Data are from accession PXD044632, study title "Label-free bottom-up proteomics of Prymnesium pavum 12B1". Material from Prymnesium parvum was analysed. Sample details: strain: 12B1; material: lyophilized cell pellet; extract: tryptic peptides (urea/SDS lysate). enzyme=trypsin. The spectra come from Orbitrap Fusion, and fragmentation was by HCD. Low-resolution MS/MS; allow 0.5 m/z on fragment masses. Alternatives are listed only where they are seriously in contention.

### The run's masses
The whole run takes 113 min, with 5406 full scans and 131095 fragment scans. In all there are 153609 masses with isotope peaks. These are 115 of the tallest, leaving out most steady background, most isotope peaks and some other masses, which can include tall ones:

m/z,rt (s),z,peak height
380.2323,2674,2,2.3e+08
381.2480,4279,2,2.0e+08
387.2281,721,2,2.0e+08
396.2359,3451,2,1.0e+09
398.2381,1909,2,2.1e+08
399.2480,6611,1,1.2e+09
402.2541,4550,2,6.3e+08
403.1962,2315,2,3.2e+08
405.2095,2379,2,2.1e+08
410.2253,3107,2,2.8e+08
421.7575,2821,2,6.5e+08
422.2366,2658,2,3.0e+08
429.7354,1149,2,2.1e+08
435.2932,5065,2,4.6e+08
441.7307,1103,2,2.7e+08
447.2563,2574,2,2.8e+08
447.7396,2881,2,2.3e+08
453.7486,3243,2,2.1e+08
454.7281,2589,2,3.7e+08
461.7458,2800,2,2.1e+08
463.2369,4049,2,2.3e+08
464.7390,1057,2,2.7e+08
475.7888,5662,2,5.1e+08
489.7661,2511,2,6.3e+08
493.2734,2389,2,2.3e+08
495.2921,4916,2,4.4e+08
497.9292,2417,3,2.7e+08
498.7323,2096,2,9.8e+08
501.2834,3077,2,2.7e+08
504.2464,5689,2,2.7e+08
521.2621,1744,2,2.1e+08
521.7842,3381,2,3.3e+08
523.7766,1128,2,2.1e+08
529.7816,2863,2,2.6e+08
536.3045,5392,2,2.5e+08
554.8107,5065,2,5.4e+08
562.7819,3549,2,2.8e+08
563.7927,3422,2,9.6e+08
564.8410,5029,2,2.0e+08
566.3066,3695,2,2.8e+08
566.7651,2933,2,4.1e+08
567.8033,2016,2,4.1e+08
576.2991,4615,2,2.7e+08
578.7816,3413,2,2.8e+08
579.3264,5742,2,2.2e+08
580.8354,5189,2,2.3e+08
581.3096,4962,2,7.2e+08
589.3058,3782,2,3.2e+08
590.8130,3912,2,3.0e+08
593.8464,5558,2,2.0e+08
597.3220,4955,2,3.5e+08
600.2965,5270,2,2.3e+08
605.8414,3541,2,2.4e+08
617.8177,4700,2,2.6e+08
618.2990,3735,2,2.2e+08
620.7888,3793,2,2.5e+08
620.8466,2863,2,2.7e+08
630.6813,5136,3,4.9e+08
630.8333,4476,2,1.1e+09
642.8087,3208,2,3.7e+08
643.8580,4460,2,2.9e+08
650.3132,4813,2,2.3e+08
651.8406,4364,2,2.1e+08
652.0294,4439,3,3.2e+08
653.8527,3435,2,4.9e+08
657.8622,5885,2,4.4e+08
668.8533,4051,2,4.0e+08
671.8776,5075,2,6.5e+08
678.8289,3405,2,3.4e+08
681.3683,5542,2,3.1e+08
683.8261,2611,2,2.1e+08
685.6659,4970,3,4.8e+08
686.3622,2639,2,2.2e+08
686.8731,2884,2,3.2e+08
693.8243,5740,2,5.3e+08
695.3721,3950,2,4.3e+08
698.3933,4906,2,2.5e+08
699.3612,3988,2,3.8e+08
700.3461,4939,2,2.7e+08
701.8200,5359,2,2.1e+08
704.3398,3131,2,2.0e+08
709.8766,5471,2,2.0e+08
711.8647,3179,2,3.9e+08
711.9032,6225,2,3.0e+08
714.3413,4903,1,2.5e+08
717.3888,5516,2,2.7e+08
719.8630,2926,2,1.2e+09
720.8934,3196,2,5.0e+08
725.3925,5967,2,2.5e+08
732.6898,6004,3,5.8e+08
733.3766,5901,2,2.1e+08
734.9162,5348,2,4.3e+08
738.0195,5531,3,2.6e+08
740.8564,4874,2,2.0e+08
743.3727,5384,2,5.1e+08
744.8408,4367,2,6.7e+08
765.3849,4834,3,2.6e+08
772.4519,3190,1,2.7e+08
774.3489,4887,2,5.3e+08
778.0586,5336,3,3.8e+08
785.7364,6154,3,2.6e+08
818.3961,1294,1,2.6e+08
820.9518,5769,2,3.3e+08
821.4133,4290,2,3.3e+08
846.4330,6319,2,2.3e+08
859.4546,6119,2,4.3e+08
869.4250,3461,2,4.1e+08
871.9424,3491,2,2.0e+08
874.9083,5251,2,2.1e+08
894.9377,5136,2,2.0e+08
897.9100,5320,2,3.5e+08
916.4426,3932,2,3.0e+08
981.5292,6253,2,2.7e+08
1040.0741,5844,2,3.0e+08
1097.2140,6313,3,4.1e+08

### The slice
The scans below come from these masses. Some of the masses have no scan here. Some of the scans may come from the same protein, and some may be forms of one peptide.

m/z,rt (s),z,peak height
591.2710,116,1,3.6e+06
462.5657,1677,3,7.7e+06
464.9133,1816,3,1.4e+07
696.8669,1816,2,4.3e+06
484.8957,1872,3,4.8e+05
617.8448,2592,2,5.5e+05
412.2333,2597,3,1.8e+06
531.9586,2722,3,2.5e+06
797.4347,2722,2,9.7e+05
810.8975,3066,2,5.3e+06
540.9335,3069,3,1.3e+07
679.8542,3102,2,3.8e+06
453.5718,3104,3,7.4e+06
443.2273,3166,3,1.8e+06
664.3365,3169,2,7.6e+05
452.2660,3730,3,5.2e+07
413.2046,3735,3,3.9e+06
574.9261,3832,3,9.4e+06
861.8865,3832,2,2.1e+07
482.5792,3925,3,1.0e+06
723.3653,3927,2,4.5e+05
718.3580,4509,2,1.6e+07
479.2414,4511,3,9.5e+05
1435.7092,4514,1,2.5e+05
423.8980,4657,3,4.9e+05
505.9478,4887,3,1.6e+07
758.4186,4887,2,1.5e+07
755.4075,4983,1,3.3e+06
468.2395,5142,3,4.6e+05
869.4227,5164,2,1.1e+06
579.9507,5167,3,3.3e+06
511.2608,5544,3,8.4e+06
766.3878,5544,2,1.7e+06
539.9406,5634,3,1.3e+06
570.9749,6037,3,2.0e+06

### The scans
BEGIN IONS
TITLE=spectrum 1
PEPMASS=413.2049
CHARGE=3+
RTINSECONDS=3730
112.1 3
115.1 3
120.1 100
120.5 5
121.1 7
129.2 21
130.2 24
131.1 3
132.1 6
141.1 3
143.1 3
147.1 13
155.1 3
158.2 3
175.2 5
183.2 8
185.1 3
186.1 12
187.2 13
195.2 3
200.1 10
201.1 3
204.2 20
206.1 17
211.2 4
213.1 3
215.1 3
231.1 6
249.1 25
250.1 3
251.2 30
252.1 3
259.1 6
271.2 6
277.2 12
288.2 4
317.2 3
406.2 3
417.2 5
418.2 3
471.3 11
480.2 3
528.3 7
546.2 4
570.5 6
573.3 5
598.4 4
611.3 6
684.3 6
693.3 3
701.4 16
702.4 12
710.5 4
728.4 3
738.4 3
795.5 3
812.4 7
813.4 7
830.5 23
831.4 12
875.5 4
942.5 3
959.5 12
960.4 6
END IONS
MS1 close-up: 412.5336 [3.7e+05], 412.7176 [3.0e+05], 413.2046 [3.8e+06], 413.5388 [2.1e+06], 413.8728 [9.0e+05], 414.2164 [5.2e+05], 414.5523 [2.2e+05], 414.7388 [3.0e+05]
Putative peptide: MFEEMRPLGK
ID confidence: high
Protein: Protein kinase domain-containing protein (AB1Y20_012103, A0AB34IQ98)
Assignments: 120.1 Imm-F; 129.2 y1-H2O; 130.2 y1-NH3; 147.1 y1; 186.1 y2-H2O; 187.2 y2-NH3; 204.2 y2; 251.2 a2; 317.2 y3; 471.3 y8-H2O^2; 546.2 b9^2; 570.5 y5; 701.4 y6; 812.4 y7-H2O; 830.5 y7; 831.4 y7+i; 942.5 y8-NH3; 959.5 y8; 960.4 y8+i

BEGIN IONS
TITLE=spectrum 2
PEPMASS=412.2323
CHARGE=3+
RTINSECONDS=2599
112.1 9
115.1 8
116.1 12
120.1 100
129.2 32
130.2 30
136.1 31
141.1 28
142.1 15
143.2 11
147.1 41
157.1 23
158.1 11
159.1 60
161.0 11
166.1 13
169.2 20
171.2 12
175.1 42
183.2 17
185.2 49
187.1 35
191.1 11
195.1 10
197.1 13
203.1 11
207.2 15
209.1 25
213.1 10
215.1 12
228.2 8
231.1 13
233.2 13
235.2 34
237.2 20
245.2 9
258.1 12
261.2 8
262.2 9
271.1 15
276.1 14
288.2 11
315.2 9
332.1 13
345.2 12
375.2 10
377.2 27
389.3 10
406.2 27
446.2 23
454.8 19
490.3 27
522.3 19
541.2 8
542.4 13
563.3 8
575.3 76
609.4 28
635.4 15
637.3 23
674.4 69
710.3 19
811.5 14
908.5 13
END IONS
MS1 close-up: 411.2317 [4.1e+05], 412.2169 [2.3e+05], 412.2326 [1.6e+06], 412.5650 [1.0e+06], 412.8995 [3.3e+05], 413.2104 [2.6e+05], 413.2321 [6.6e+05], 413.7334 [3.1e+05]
Putative peptide: VLNPHVGETLR
ID confidence: high
Protein: PKZILLA-2 giant polyketide synthase (PKZILLA-2, A0AB34JL72)
Assignments: 157.1 y1-H2O; 175.1 y1; 185.2 a2; 195.1 b2-H2O or y3^2; 213.1 b2; 288.2 y2 or y5^2; 389.3 y3; 454.8 y8^2; 575.3 y5; 674.4 y6; 811.5 y7; 908.5 y8

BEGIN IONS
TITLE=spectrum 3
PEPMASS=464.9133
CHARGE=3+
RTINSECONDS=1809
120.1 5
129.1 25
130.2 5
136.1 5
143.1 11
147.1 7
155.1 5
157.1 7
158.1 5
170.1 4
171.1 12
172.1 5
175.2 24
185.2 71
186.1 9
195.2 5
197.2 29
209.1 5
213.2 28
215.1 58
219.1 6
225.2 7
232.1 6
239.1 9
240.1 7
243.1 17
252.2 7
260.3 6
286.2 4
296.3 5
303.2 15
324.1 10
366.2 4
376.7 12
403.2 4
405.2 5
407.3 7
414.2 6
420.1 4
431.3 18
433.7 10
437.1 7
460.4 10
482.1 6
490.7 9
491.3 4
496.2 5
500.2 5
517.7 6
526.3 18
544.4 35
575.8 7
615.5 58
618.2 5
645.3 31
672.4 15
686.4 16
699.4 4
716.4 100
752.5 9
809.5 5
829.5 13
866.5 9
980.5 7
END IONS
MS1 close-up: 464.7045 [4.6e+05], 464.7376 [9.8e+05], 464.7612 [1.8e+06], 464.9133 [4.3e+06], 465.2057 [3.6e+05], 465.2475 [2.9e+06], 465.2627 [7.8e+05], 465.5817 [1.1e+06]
Putative peptide: EIVANGGHAIQAGR
ID confidence: high
Protein: Protochlorophyllide reductase (AB1Y20_011385, A0AB34IQG2)
Assignments: 157.1 y1-H2O; 175.2 y1; 215.1 a2; 225.2 b2-H2O; 232.1 y2; 243.1 b2; 286.2 y3-NH3; 303.2 y3; 324.1 b3-H2O; 376.7 y7^2; 405.2 y8^2; 414.2 y4-NH3; 431.3 y4; 433.7 y9^2; 490.7 y10^2; 526.3 y11^2 or y5-H2O; 544.4 y5; 575.8 y12^2; 615.5 y6; 752.5 y7; 809.5 y8; 866.5 y9; 980.5 y10

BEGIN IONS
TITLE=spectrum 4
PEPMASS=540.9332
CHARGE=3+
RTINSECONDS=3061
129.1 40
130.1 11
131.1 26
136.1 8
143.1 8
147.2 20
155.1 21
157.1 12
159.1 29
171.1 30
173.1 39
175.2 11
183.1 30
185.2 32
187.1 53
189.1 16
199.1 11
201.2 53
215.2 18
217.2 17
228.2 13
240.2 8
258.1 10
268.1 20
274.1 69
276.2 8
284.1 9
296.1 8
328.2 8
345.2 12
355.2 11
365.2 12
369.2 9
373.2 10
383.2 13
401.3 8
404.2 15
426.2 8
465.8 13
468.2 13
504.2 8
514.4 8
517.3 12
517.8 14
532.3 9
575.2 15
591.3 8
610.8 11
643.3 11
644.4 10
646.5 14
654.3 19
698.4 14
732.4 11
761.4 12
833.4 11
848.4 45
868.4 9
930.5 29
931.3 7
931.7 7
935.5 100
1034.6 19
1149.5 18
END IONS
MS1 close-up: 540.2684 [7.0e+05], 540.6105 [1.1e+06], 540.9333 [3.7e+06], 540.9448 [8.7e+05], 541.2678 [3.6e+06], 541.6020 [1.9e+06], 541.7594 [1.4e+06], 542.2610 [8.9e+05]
Putative peptide: EAISADVSSDELKEK
ID confidence: high
Protein: Uncharacterized protein (AB1Y20_008912, A0AB34K312)
Assignments: 129.1 y1-H2O; 147.2 y1; 173.1 a2; 183.1 b2-H2O; 201.2 b2; 276.2 y2; 296.1 b3-H2O; 383.2 b4-H2O; 401.3 b4; 404.2 y3; 468.2 y8^2; 517.3 y4; 517.8 y9^2; 575.2 y10^2; 610.8 y11^2; 646.5 y5; 654.3 y12^2; 761.4 y6; 848.4 y7; 935.5 y8; 1034.6 y9; 1149.5 y10

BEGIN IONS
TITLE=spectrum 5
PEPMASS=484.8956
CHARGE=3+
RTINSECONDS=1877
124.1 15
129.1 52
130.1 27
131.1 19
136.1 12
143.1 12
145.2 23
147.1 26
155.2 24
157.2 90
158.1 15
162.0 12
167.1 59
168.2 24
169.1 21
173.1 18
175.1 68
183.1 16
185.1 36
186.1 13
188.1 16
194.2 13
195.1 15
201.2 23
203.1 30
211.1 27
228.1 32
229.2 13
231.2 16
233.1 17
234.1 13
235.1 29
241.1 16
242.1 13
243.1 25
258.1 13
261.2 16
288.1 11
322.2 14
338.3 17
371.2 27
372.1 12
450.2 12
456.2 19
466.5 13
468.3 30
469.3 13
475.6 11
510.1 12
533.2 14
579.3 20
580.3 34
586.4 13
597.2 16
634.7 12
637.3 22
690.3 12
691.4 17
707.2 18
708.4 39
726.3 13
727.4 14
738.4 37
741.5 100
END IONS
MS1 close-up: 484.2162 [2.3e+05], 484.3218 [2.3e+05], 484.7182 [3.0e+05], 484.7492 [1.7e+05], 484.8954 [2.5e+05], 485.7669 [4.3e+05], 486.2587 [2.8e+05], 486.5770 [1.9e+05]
Putative peptide: SPPPMLSDHQTDK
ID confidence: low
Protein: SecA DEAD-like N-terminal domain-containing protein (AB1Y20_003044, A0AB34J9Q0), if the peptide is right
Assignments: 129.1 y1-H2O; 147.1 y1; 157.2 a2; 167.1 b2-H2O; 185.1 b2; 510.1 b5; 586.4 y10^2

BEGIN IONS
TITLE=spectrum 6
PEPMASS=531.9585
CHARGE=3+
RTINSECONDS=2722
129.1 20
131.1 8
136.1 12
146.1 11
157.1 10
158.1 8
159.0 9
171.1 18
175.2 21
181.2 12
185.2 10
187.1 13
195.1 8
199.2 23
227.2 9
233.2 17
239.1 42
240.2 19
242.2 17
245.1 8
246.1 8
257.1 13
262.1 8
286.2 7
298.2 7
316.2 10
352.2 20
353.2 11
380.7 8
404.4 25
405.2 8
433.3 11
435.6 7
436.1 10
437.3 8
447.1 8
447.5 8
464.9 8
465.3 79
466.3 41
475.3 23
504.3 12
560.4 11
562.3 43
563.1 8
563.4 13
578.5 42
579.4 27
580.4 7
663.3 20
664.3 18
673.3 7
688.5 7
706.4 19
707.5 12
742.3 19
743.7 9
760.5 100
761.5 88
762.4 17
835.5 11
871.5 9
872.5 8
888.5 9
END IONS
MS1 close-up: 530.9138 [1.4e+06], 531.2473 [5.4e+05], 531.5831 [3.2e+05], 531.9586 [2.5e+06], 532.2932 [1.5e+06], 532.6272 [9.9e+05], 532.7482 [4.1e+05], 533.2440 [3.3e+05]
Putative peptide: HTILLQQPTSAAASR
ID confidence: high
Protein: Enhancer of rudimentary homolog (AB1Y20_021440, A0AB34JKL2)
Assignments: 157.1 y1-H2O; 175.2 y1; 233.2 b4^2; 239.1 b2; 245.1 y2-NH3; 262.1 y2; 352.2 b3; 380.7 y8^2; 404.4 y4; 465.3 b4; 475.3 y5; 560.4 b5-H2O or b10^2; 562.3 y6; 578.5 b5; 663.3 y7; 688.5 b6-H2O; 706.4 b6; 760.5 y8; 871.5 y9-NH3; 888.5 y9

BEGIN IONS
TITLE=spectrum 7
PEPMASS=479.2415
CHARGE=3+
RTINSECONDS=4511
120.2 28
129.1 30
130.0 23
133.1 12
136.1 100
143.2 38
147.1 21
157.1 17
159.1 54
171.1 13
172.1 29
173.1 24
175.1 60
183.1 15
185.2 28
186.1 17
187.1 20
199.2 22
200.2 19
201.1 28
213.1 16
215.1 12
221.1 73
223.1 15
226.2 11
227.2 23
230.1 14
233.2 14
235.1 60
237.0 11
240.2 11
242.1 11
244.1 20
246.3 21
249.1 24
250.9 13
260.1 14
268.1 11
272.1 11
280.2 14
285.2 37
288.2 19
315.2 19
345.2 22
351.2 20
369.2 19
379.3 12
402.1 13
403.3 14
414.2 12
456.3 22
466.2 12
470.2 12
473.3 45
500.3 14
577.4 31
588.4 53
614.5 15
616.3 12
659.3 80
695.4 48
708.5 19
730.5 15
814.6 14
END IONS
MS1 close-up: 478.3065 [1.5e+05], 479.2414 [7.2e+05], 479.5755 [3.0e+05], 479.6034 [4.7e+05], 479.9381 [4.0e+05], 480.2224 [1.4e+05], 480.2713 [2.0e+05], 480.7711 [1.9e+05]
Putative peptide: NGIEYSIADQVAR
ID confidence: high
Protein: Protochlorophyllide reductase (AB1Y20_011385, A0AB34IQG2)
Assignments: 136.1 Imm-Y; 157.1 y1-H2O; 172.1 b2; 175.1 y1; 246.3 y2; 268.1 b3-NH3; 285.2 b3; 345.2 y3; 414.2 b4; 473.3 y4; 577.4 b5; 588.4 y5; 659.3 y6

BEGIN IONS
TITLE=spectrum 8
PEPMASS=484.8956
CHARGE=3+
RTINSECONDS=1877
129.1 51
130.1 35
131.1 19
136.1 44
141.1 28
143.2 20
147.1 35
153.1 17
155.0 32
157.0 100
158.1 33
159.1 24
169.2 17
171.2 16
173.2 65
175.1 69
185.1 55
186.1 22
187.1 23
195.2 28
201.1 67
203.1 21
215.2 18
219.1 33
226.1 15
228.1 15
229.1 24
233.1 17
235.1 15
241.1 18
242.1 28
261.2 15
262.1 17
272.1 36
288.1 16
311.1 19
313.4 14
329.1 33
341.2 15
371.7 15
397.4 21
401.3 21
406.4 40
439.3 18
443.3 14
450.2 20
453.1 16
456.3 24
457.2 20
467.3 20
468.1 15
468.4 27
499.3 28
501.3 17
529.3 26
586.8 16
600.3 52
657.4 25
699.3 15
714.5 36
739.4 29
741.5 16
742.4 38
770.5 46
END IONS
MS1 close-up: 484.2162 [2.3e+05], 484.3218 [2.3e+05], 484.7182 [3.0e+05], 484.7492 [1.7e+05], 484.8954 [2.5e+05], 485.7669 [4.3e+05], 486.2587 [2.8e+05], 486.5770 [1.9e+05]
Putative peptide: SPPPMLSDHQTDK
ID confidence: very low
Protein: SecA DEAD-like N-terminal domain-containing protein (AB1Y20_003044, A0AB34J9Q0), if the peptide is right
Assignments: 129.1 y1-H2O; 147.1 y1; 157.0 a2; 185.1 b2; 262.1 y2

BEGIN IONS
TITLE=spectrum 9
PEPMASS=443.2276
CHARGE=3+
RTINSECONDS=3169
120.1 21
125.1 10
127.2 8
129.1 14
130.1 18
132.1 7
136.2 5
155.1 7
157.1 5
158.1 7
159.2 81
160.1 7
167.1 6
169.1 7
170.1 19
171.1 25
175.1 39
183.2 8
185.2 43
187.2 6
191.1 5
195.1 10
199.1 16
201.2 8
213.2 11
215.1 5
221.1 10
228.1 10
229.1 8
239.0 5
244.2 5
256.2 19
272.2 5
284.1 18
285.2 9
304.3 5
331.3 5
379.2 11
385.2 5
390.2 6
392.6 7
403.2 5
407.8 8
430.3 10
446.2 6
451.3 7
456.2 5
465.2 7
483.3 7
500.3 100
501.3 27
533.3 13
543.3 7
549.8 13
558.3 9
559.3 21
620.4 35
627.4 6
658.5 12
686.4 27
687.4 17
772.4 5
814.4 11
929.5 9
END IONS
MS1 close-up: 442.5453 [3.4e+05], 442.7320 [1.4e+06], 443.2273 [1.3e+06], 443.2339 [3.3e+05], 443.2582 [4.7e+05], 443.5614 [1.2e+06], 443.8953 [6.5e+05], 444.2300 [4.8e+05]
Putative peptide: VIWDGHSSSIAR
ID confidence: high
Protein: SURP motif domain-containing protein (AB1Y20_019295, A0AB34JRE1)
Assignments: 157.1 y1-H2O; 158.1 y1-NH3; 159.2 Imm-W; 175.1 y1; 185.2 a2; 195.1 b2-H2O; 213.2 b2; 228.1 y2-H2O; 379.2 y7^2; 407.8 y8^2; 446.2 y4; 456.2 y9-H2O^2; 465.2 y9^2; 533.3 y5; 543.3 a5; 558.3 y10^2; 620.4 y6; 814.4 y8; 929.5 y9

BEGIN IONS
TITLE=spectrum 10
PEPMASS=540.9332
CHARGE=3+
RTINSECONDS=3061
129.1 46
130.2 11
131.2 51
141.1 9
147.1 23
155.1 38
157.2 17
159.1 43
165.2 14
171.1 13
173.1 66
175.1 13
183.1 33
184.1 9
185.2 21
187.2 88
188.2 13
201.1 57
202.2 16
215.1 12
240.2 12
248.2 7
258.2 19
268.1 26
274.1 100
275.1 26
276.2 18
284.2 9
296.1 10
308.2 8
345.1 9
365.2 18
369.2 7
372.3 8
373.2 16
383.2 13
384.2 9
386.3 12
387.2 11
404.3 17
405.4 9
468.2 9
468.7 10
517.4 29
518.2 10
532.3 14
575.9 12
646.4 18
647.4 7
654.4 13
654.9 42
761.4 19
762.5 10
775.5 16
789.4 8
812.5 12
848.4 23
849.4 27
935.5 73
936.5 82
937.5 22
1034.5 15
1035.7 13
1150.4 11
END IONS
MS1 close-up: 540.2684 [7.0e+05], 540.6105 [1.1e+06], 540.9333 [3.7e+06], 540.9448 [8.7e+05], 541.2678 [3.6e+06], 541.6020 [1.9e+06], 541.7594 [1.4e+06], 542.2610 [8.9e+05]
The same precursor as scan 4 and at about the same time. The peaks in common include that scan's y4, y5, y6, y7, y8, y8^2, y9 and y12^2.
Putative peptide: EAISADVSSDELKEK
ID confidence: high
Protein: Uncharacterized protein (AB1Y20_008912, A0AB34K312)
Assignments: 129.1 y1-H2O; 147.1 y1; 173.1 a2; 183.1 b2-H2O; 201.1 b2; 258.2 y2-H2O; 276.2 y2; 296.1 b3-H2O; 372.3 y6-H2O^2; 373.2 a4; 383.2 b4-H2O; 404.3 y3; 468.2 y8^2; 517.4 y4; 646.4 y5; 647.4 y5+i; 654.4 y12^2; 761.4 y6; 762.5 y6+i; 848.4 y7; 935.5 y8; 1034.5 y9; 1035.7 y9+i

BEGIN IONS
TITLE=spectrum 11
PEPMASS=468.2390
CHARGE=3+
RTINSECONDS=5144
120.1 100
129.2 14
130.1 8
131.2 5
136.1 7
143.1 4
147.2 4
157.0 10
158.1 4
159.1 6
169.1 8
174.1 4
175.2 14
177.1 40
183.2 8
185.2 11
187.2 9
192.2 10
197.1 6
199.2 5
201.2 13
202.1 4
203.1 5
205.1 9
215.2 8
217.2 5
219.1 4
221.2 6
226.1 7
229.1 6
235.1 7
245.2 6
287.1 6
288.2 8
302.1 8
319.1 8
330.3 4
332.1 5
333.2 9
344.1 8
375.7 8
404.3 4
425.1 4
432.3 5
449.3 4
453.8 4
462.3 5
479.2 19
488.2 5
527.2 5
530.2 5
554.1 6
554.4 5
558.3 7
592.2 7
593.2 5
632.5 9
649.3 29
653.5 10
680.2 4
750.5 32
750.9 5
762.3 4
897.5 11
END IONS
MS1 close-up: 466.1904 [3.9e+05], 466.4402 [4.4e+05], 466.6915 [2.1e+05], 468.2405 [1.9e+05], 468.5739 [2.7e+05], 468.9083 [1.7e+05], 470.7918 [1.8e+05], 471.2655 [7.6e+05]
Putative peptide: GFSDVFPVEHLR
ID confidence: high
Protein: HECT-type E3 ubiquitin transferase (AB1Y20_001964, A0AB34J6L7)
Assignments: 120.1 Imm-F; 157.0 y1-H2O; 175.2 y1; 177.1 a2; 187.2 b2-H2O; 205.1 b2; 288.2 y2; 333.2 y8^3; 375.7 b7^2 or y6^2; 554.4 y4; 558.3 b10^2; 653.5 y5 or b6; 750.5 y6 or b7; 897.5 y7

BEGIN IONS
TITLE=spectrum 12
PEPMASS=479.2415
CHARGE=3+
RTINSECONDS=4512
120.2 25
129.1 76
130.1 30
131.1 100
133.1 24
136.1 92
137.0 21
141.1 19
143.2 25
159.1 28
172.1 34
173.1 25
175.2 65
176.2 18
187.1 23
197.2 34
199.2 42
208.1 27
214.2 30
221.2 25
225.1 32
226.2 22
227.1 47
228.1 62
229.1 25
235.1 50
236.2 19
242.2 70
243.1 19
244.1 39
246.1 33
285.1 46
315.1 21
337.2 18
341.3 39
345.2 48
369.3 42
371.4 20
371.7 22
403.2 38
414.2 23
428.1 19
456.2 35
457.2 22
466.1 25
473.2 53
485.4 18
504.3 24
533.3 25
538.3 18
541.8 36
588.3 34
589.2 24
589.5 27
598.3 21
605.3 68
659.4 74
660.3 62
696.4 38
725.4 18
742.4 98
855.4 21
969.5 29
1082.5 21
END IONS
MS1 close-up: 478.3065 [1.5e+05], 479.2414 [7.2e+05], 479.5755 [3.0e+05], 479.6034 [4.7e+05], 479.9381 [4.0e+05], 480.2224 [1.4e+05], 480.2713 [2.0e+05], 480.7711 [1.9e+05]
Same precursor as scan 7 and at about the same time. Shared peaks include scan 7's b3, b4, y1, y2, y3, y4, y5 and y6.
Putative peptide: NGIEYSIADQVAR
ID confidence: high
Protein: Protochlorophyllide reductase (AB1Y20_011385, A0AB34IQG2)
Assignments: 136.1 Imm-Y; 172.1 b2; 175.2 y1; 228.1 y2-H2O; 246.1 y2; 285.1 b3; 345.2 y3; 414.2 b4; 473.2 y4; 588.3 y5; 659.4 y6

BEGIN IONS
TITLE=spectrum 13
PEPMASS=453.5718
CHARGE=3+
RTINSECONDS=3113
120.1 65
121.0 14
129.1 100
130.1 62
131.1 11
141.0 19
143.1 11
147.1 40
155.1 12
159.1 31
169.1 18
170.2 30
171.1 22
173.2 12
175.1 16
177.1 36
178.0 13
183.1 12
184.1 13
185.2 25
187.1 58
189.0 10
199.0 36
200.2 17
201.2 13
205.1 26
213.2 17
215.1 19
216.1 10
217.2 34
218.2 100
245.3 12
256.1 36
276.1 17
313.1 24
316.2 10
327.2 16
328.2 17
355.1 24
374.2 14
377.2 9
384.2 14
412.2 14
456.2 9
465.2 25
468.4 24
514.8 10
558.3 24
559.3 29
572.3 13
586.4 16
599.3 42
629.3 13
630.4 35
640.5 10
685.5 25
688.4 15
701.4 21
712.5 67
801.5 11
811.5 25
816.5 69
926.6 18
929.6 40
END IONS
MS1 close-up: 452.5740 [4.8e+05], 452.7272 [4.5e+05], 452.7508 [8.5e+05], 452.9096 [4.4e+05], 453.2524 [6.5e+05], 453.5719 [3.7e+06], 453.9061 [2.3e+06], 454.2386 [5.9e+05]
Putative peptide: GGTDVLMVRPDAK
ID confidence: high
Protein: glucose-6-phosphate 1-epimerase (AB1Y20_009316, A0AB34K1R4)
Assignments: 129.1 y1-H2O; 147.1 y1; 218.2 y2; 313.1 b4-H2O; 316.2 y3-NH3; 412.2 b5-H2O or y4-H2O; 465.2 y8^2 or b9^2; 514.8 y9^2; 572.3 y10^2; 586.4 y5; 685.5 y6; 816.5 y7; 929.6 y8 or b9

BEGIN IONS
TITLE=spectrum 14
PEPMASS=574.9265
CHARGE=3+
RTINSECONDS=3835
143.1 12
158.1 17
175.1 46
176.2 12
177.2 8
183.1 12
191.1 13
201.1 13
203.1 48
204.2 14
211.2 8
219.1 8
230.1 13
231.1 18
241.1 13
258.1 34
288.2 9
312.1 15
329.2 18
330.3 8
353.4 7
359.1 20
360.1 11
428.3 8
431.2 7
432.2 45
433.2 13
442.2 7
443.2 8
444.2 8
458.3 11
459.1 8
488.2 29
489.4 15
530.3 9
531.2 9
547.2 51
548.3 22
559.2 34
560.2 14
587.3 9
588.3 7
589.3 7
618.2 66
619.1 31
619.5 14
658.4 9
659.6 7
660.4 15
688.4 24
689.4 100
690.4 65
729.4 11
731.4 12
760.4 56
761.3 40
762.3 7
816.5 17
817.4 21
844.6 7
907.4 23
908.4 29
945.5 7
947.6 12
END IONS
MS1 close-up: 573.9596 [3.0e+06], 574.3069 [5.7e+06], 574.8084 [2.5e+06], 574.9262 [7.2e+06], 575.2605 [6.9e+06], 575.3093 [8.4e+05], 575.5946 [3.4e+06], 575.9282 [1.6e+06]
Putative peptide: MVQEAEQFAAADQER
ID confidence: high
Protein: Uncharacterized protein (AB1Y20_008912, A0AB34K312)
Assignments: 158.1 y1-NH3; 175.1 y1; 203.1 a2; 231.1 b2; 359.1 b3; 432.2 y3; 433.2 y3+i; 488.2 b4; 530.3 y4-NH3; 547.2 y4; 548.3 y4+i; 559.2 b5; 560.2 b5+i; 618.2 y5 or y11^2; 688.4 b6; 689.4 y6; 760.4 y7; 816.5 b7; 907.4 y8; 945.5 b8-H2O

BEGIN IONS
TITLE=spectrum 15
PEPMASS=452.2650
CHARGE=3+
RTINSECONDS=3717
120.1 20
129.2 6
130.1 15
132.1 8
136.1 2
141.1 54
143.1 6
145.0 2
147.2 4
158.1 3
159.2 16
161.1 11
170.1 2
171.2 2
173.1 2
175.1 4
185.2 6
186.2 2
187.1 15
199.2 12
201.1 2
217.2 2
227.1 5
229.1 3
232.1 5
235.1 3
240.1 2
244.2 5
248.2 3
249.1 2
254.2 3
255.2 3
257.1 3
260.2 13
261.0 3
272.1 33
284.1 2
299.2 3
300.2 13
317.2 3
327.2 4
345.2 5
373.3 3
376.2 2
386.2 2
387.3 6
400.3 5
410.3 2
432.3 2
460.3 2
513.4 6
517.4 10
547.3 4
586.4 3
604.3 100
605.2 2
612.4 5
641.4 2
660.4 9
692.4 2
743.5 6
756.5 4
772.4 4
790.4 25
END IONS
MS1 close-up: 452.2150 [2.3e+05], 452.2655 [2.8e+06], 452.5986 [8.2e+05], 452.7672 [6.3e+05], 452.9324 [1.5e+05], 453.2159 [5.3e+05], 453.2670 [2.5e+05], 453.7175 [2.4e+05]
Putative peptide: LIAANEMVLKPR
ID confidence: fairly high
Protein: MIR domain-containing protein (AB1Y20_006454, A0AB34IY65)
Assignments: 175.1 y1; 199.2 a2; 227.1 b2; 272.1 y2; 400.3 y3; 513.4 y4

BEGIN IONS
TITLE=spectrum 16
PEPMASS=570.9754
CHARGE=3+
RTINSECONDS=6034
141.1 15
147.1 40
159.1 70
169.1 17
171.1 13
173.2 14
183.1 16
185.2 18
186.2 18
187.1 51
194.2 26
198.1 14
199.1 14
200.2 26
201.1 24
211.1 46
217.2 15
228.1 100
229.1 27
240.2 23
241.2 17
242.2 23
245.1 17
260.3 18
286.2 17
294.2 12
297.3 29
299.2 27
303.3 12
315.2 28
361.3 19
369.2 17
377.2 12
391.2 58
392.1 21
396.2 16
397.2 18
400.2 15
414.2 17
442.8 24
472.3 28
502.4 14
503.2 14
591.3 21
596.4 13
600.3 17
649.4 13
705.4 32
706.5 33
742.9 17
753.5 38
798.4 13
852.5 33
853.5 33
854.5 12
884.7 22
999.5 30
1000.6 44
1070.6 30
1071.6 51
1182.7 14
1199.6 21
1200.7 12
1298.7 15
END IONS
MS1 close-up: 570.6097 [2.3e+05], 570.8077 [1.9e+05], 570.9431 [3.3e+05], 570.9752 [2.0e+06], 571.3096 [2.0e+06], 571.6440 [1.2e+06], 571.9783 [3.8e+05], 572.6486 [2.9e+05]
Putative peptide: VQSVVQAFFGKEPFK
ID confidence: high
Protein: Uncharacterized protein (AB1Y20_008912, A0AB34K312)
Assignments: 147.1 y1; 200.2 a2; 211.1 b2-NH3; 228.1 b2; 294.2 y2; 297.3 b3-H2O; 315.2 b3; 391.2 y3; 392.1 y3+i; 396.2 b4-H2O; 397.2 b4-NH3; 414.2 b4; 596.4 b11^2; 649.4 y11^2; 705.4 y6; 742.9 y13^2; 852.5 y7; 999.5 y8; 1070.6 y9

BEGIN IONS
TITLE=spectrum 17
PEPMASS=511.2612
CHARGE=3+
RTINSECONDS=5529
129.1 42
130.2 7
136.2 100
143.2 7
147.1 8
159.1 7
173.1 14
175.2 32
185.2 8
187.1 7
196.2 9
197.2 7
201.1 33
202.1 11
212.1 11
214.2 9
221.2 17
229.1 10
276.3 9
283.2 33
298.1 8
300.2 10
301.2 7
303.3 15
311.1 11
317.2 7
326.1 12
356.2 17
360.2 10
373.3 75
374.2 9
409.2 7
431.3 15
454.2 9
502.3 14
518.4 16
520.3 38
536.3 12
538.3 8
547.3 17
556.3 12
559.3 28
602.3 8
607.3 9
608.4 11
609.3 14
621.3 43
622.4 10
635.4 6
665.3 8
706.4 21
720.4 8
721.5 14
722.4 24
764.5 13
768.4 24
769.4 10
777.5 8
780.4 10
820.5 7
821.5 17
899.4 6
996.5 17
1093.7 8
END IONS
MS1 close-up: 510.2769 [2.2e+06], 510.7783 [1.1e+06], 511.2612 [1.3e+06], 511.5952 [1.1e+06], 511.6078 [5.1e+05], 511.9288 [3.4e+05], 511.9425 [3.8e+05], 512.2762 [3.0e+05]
Putative peptide: YFKPPMFTFPTR
ID confidence: high
Protein: GH16 domain-containing protein (AB1Y20_021127, A0AB34JIR1)
Assignments: 136.2 Imm-Y; 175.2 y1; 187.1 y3^2; 276.3 y2; 283.2 a2; 311.1 b2; 317.2 b5^2; 356.2 y3-NH3; 373.3 y3; 374.2 y3+i; 502.3 y4-H2O; 518.4 b4-H2O; 520.3 y4; 536.3 b4; 538.3 y9-H2O^2; 547.3 y9^2; 621.3 y5; 622.4 y5+i; 764.5 b6; 768.4 y6; 769.4 y6+i; 899.4 y7; 996.5 y8; 1093.7 y9

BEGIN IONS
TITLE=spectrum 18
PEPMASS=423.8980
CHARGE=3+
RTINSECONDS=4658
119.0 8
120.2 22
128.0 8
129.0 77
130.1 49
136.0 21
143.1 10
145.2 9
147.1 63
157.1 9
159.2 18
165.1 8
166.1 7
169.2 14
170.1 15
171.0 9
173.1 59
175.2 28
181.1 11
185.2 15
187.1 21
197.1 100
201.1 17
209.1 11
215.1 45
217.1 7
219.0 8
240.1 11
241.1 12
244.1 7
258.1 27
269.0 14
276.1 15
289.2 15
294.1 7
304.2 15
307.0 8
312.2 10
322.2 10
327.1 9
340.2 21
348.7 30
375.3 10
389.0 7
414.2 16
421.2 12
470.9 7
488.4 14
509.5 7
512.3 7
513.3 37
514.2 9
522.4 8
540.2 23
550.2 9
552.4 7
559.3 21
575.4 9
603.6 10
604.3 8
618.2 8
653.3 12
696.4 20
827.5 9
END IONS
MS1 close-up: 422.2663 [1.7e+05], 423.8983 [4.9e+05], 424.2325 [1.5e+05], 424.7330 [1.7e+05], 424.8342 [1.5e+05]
Putative peptide: EISLMHALVEK
ID confidence: high
Protein: HECT-type E3 ubiquitin transferase (AB1Y20_001964, A0AB34J6L7)
Assignments: 129.0 y1-H2O; 147.1 y1; 215.1 a2; 258.1 y2-H2O; 276.1 y2; 348.7 y6^2; 375.3 y3; 414.2 y7^2; 470.9 y8^2; 488.4 y4; 559.3 y5; 696.4 y6; 827.5 y7

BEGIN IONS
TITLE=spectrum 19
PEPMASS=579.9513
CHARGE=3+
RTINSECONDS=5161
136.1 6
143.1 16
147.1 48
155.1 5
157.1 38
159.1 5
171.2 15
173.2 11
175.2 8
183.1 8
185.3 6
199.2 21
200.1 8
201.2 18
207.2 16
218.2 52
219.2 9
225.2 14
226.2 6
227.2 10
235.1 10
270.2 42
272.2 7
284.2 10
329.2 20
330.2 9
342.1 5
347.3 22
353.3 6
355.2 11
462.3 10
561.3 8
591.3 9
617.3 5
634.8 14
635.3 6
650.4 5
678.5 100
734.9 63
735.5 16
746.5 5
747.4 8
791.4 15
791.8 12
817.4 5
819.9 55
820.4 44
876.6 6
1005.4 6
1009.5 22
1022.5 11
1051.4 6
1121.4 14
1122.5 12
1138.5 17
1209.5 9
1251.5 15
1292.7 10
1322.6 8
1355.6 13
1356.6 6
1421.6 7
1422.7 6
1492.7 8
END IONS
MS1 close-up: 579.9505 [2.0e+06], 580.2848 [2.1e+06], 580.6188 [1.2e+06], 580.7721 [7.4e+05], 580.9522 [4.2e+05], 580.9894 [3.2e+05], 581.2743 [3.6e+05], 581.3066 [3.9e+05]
Putative peptide: VGLLSFVC(+57.02)RDEDEAK
ID confidence: high
Protein: Aspartate aminotransferase (AB1Y20_003355, A0AB34JDE6)
Assignments: 147.1 y1; 157.1 b2; 201.2 y2-NH3; 218.2 y2; 270.2 b3; 329.2 y3-H2O; 347.3 y3; 462.3 y4; 561.3 y9^2; 591.3 y5; 617.3 b6; 634.8 y10^2; 678.5 y11^2; 734.9 y12^2; 791.4 y13^2; 819.9 y14^2; 876.6 b8; 1005.4 y8-NH3; 1022.5 y8; 1121.4 y9; 1251.5 y10-NH3; 1355.6 y11; 1356.6 y11+i

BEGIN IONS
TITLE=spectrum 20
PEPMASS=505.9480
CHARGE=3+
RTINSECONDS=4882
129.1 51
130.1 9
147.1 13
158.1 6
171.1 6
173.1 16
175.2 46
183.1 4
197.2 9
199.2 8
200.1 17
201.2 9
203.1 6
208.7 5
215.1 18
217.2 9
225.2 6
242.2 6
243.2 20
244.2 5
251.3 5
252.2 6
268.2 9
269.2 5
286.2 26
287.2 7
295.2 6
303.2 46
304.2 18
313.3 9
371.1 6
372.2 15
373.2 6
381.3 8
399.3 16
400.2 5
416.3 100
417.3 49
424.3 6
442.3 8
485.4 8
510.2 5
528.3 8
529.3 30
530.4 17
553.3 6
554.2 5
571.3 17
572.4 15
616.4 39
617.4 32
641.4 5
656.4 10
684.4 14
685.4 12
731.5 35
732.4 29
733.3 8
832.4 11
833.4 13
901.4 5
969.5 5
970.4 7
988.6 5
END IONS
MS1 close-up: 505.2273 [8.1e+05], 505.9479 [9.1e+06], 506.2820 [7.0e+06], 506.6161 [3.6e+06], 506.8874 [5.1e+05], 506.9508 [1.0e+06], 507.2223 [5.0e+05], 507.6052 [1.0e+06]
Putative peptide: AKLEELTDSLIQR
ID confidence: high
Protein: Uncharacterized protein (AB1Y20_008912, A0AB34K312)
Assignments: 158.1 y1-NH3; 175.2 y1; 183.1 b2-NH3; 200.1 b2; 208.7 y3^2; 286.2 y2-NH3 or b5^2; 295.2 b3-H2O; 303.2 y2; 313.3 b3; 399.3 y3-NH3; 400.2 y3-NH3+i; 416.3 y3; 424.3 b4-H2O; 442.3 b4; 485.4 b9-H2O^2; 529.3 y4; 553.3 b5-H2O; 571.3 b5; 616.4 y5; 684.4 b6; 731.5 y6; 832.4 y7; 969.5 b9-H2O; 970.4 b9-NH3

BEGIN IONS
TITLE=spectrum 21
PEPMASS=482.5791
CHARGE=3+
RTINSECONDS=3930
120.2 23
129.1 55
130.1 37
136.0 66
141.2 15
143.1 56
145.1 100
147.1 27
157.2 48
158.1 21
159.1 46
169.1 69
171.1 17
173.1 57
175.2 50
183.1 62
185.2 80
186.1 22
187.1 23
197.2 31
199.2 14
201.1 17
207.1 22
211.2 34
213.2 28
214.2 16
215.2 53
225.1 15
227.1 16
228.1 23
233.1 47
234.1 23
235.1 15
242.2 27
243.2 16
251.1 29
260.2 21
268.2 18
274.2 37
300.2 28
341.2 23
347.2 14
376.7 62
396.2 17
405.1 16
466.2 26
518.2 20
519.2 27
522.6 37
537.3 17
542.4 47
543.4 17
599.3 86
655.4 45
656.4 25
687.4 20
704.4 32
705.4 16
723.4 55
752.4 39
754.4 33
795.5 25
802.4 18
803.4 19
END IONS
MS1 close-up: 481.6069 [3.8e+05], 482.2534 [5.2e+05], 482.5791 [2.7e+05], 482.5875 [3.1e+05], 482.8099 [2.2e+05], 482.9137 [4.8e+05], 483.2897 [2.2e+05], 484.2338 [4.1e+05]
Putative peptide: TALVQMFHSAGQR
ID confidence: high
Protein: Intraflagellar transport protein 27 homolog (AB1Y20_015206, A0AB34K046)
Assignments: 120.2 Imm-F; 145.1 a2; 157.2 y1-H2O; 173.1 b2; 175.2 y1; 268.2 b3-H2O or y7^3; 396.2 b7^2; 518.2 y5; 655.4 y6; 656.4 y6+i; 802.4 y7

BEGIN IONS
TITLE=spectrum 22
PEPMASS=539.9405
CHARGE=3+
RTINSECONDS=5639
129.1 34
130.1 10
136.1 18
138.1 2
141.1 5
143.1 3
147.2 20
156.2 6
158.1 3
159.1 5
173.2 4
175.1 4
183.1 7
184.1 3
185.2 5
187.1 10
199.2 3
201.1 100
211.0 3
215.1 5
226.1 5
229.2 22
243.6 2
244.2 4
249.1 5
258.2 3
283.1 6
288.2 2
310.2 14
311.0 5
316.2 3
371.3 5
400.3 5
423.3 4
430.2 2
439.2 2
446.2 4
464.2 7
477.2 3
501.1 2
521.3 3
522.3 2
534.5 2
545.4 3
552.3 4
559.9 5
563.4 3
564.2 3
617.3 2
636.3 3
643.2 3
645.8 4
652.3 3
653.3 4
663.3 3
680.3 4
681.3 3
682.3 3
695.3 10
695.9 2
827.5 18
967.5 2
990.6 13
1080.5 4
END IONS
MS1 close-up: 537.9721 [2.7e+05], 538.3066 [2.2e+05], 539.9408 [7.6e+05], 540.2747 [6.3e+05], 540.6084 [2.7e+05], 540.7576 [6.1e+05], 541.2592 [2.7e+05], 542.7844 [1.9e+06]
Putative peptide: DLVGDKYFQELYK
ID confidence: high
Protein: Arp2/3 complex 34 kDa subunit (AB1Y20_023017, A0AB34JCU1)
Assignments: 129.1 y1-H2O; 136.1 Imm-Y; 147.2 y1; 201.1 a2; 229.2 b2; 310.2 y2; 423.3 y3; 552.3 y4; 559.9 y8^2; 680.3 y5; 695.3 y11^2; 827.5 y6; 990.6 y7

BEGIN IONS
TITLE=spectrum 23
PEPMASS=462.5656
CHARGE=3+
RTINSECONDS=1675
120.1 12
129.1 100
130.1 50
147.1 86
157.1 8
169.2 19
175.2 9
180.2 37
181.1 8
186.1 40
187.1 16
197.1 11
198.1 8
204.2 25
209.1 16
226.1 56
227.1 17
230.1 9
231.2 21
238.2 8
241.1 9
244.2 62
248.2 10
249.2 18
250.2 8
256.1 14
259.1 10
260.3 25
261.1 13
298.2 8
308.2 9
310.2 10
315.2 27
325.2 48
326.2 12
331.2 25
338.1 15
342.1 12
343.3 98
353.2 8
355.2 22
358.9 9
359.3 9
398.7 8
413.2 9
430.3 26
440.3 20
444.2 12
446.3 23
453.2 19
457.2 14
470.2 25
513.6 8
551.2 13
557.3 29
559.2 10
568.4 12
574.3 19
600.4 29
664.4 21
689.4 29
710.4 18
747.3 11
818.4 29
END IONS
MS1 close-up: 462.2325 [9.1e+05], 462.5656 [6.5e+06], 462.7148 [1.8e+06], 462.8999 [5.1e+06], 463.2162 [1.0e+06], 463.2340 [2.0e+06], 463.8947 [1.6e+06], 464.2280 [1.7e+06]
Putative peptide: DKVPQEDQDAIK
ID confidence: high
Protein: Uncharacterized protein (AB1Y20_008912, A0AB34K312)
Assignments: 129.1 y1-H2O; 147.1 y1; 226.1 b2-H2O; 244.2 b2; 260.3 y2; 315.2 a3; 325.2 b3-H2O; 331.2 y3; 343.3 b3; 440.3 b4; 446.3 y4; 557.3 y5-NH3; 568.4 b5; 574.3 y5; 689.4 y6; 818.4 y7

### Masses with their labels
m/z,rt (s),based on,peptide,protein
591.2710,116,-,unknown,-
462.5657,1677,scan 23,DKVPQEDQDAIK,Uncharacterized protein (A0AB34K312)
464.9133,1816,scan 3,EIVANGGHAIQAGR,Protochlorophyllide reductase (A0AB34IQG2)
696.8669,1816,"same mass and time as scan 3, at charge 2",EIVANGGHAIQAGR,Protochlorophyllide reductase (A0AB34IQG2)
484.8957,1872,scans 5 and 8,SPPPMLSDHQTDK (uncertain),"SecA DEAD-like N-terminal domain-containing protein (A0AB34J9Q0), if the peptide is right"
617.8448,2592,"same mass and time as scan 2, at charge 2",VLNPHVGETLR,PKZILLA-2
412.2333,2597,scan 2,VLNPHVGETLR,PKZILLA-2
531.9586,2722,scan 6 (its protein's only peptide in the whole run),HTILLQQPTSAAASR,Enhancer of rudimentary homolog (A0AB34JKL2) (rests on one peptide)
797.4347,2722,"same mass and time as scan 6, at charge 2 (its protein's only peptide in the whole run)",HTILLQQPTSAAASR,Enhancer of rudimentary homolog (A0AB34JKL2) (rests on one peptide)
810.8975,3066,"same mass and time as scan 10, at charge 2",EAISADVSSDELKEK,Uncharacterized protein (A0AB34K312)
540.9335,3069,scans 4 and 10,EAISADVSSDELKEK,Uncharacterized protein (A0AB34K312)
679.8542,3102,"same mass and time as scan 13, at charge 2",GGTDVLMVRPDAK,glucose-6-phosphate 1-epimerase (A0AB34K1R4)
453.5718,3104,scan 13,GGTDVLMVRPDAK,glucose-6-phosphate 1-epimerase (A0AB34K1R4)
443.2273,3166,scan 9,VIWDGHSSSIAR,SURP motif domain-containing protein (A0AB34JRE1)
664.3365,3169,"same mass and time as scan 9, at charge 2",VIWDGHSSSIAR,SURP motif domain-containing protein (A0AB34JRE1)
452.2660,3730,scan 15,LIAANEMVLKPR,MIR domain-containing protein (A0AB34IY65)
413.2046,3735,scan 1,MFEEMRPLGK,Protein kinase domain-containing protein (A0AB34IQ98)
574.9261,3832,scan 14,MVQEAEQFAAADQER,Uncharacterized protein (A0AB34K312)
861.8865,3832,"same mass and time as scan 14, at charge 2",MVQEAEQFAAADQER,Uncharacterized protein (A0AB34K312)
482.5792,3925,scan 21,TALVQMFHSAGQR,Intraflagellar transport protein 27 homolog (A0AB34K046)
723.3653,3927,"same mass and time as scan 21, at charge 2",TALVQMFHSAGQR,Intraflagellar transport protein 27 homolog (A0AB34K046)
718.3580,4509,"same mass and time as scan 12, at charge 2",NGIEYSIADQVAR,Protochlorophyllide reductase (A0AB34IQG2)
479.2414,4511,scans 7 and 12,NGIEYSIADQVAR,Protochlorophyllide reductase (A0AB34IQG2)
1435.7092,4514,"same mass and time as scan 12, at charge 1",NGIEYSIADQVAR,Protochlorophyllide reductase (A0AB34IQG2)
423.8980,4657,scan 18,EISLMHALVEK,HECT-type E3 ubiquitin transferase (A0AB34J6L7)
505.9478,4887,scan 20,AKLEELTDSLIQR,Uncharacterized protein (A0AB34K312)
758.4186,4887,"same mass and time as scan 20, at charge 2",AKLEELTDSLIQR,Uncharacterized protein (A0AB34K312)
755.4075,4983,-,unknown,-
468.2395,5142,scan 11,GFSDVFPVEHLR,HECT-type E3 ubiquitin transferase (A0AB34J6L7)
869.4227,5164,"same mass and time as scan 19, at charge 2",VGLLSFVC(+57.02)RDEDEAK,Aspartate aminotransferase (A0AB34JDE6)
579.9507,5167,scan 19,VGLLSFVC(+57.02)RDEDEAK,Aspartate aminotransferase (A0AB34JDE6)
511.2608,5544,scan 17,YFKPPMFTFPTR,GH16 domain-containing protein (A0AB34JIR1)
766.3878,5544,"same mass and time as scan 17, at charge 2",YFKPPMFTFPTR,GH16 domain-containing protein (A0AB34JIR1)
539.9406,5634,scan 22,DLVGDKYFQELYK,Arp2/3 complex 34 kDa subunit (A0AB34JCU1)
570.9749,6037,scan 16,VQSVVQAFFGKEPFK,Uncharacterized protein (A0AB34K312)

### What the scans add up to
- Scans 3, 7 and 12: 2 peptides of Protochlorophyllide reductase (AB1Y20_011385, A0AB34IQG2). These scans cover residues 8-20 and 65-78 of its 301 residues.
- Scans 4, 10, 14, 16, 20 and 23: 5 peptides of Uncharacterized protein (AB1Y20_008912, A0AB34K312). These scans cover residues 336-348, 382-396, 548-562, 588-599 and 607-621 of its 664 residues.
- Scans 11 and 18: 2 peptides of HECT-type E3 ubiquitin transferase (AB1Y20_001964, A0AB34J6L7). These scans cover residues 809-819 and 1641-1652 of its 1788 residues.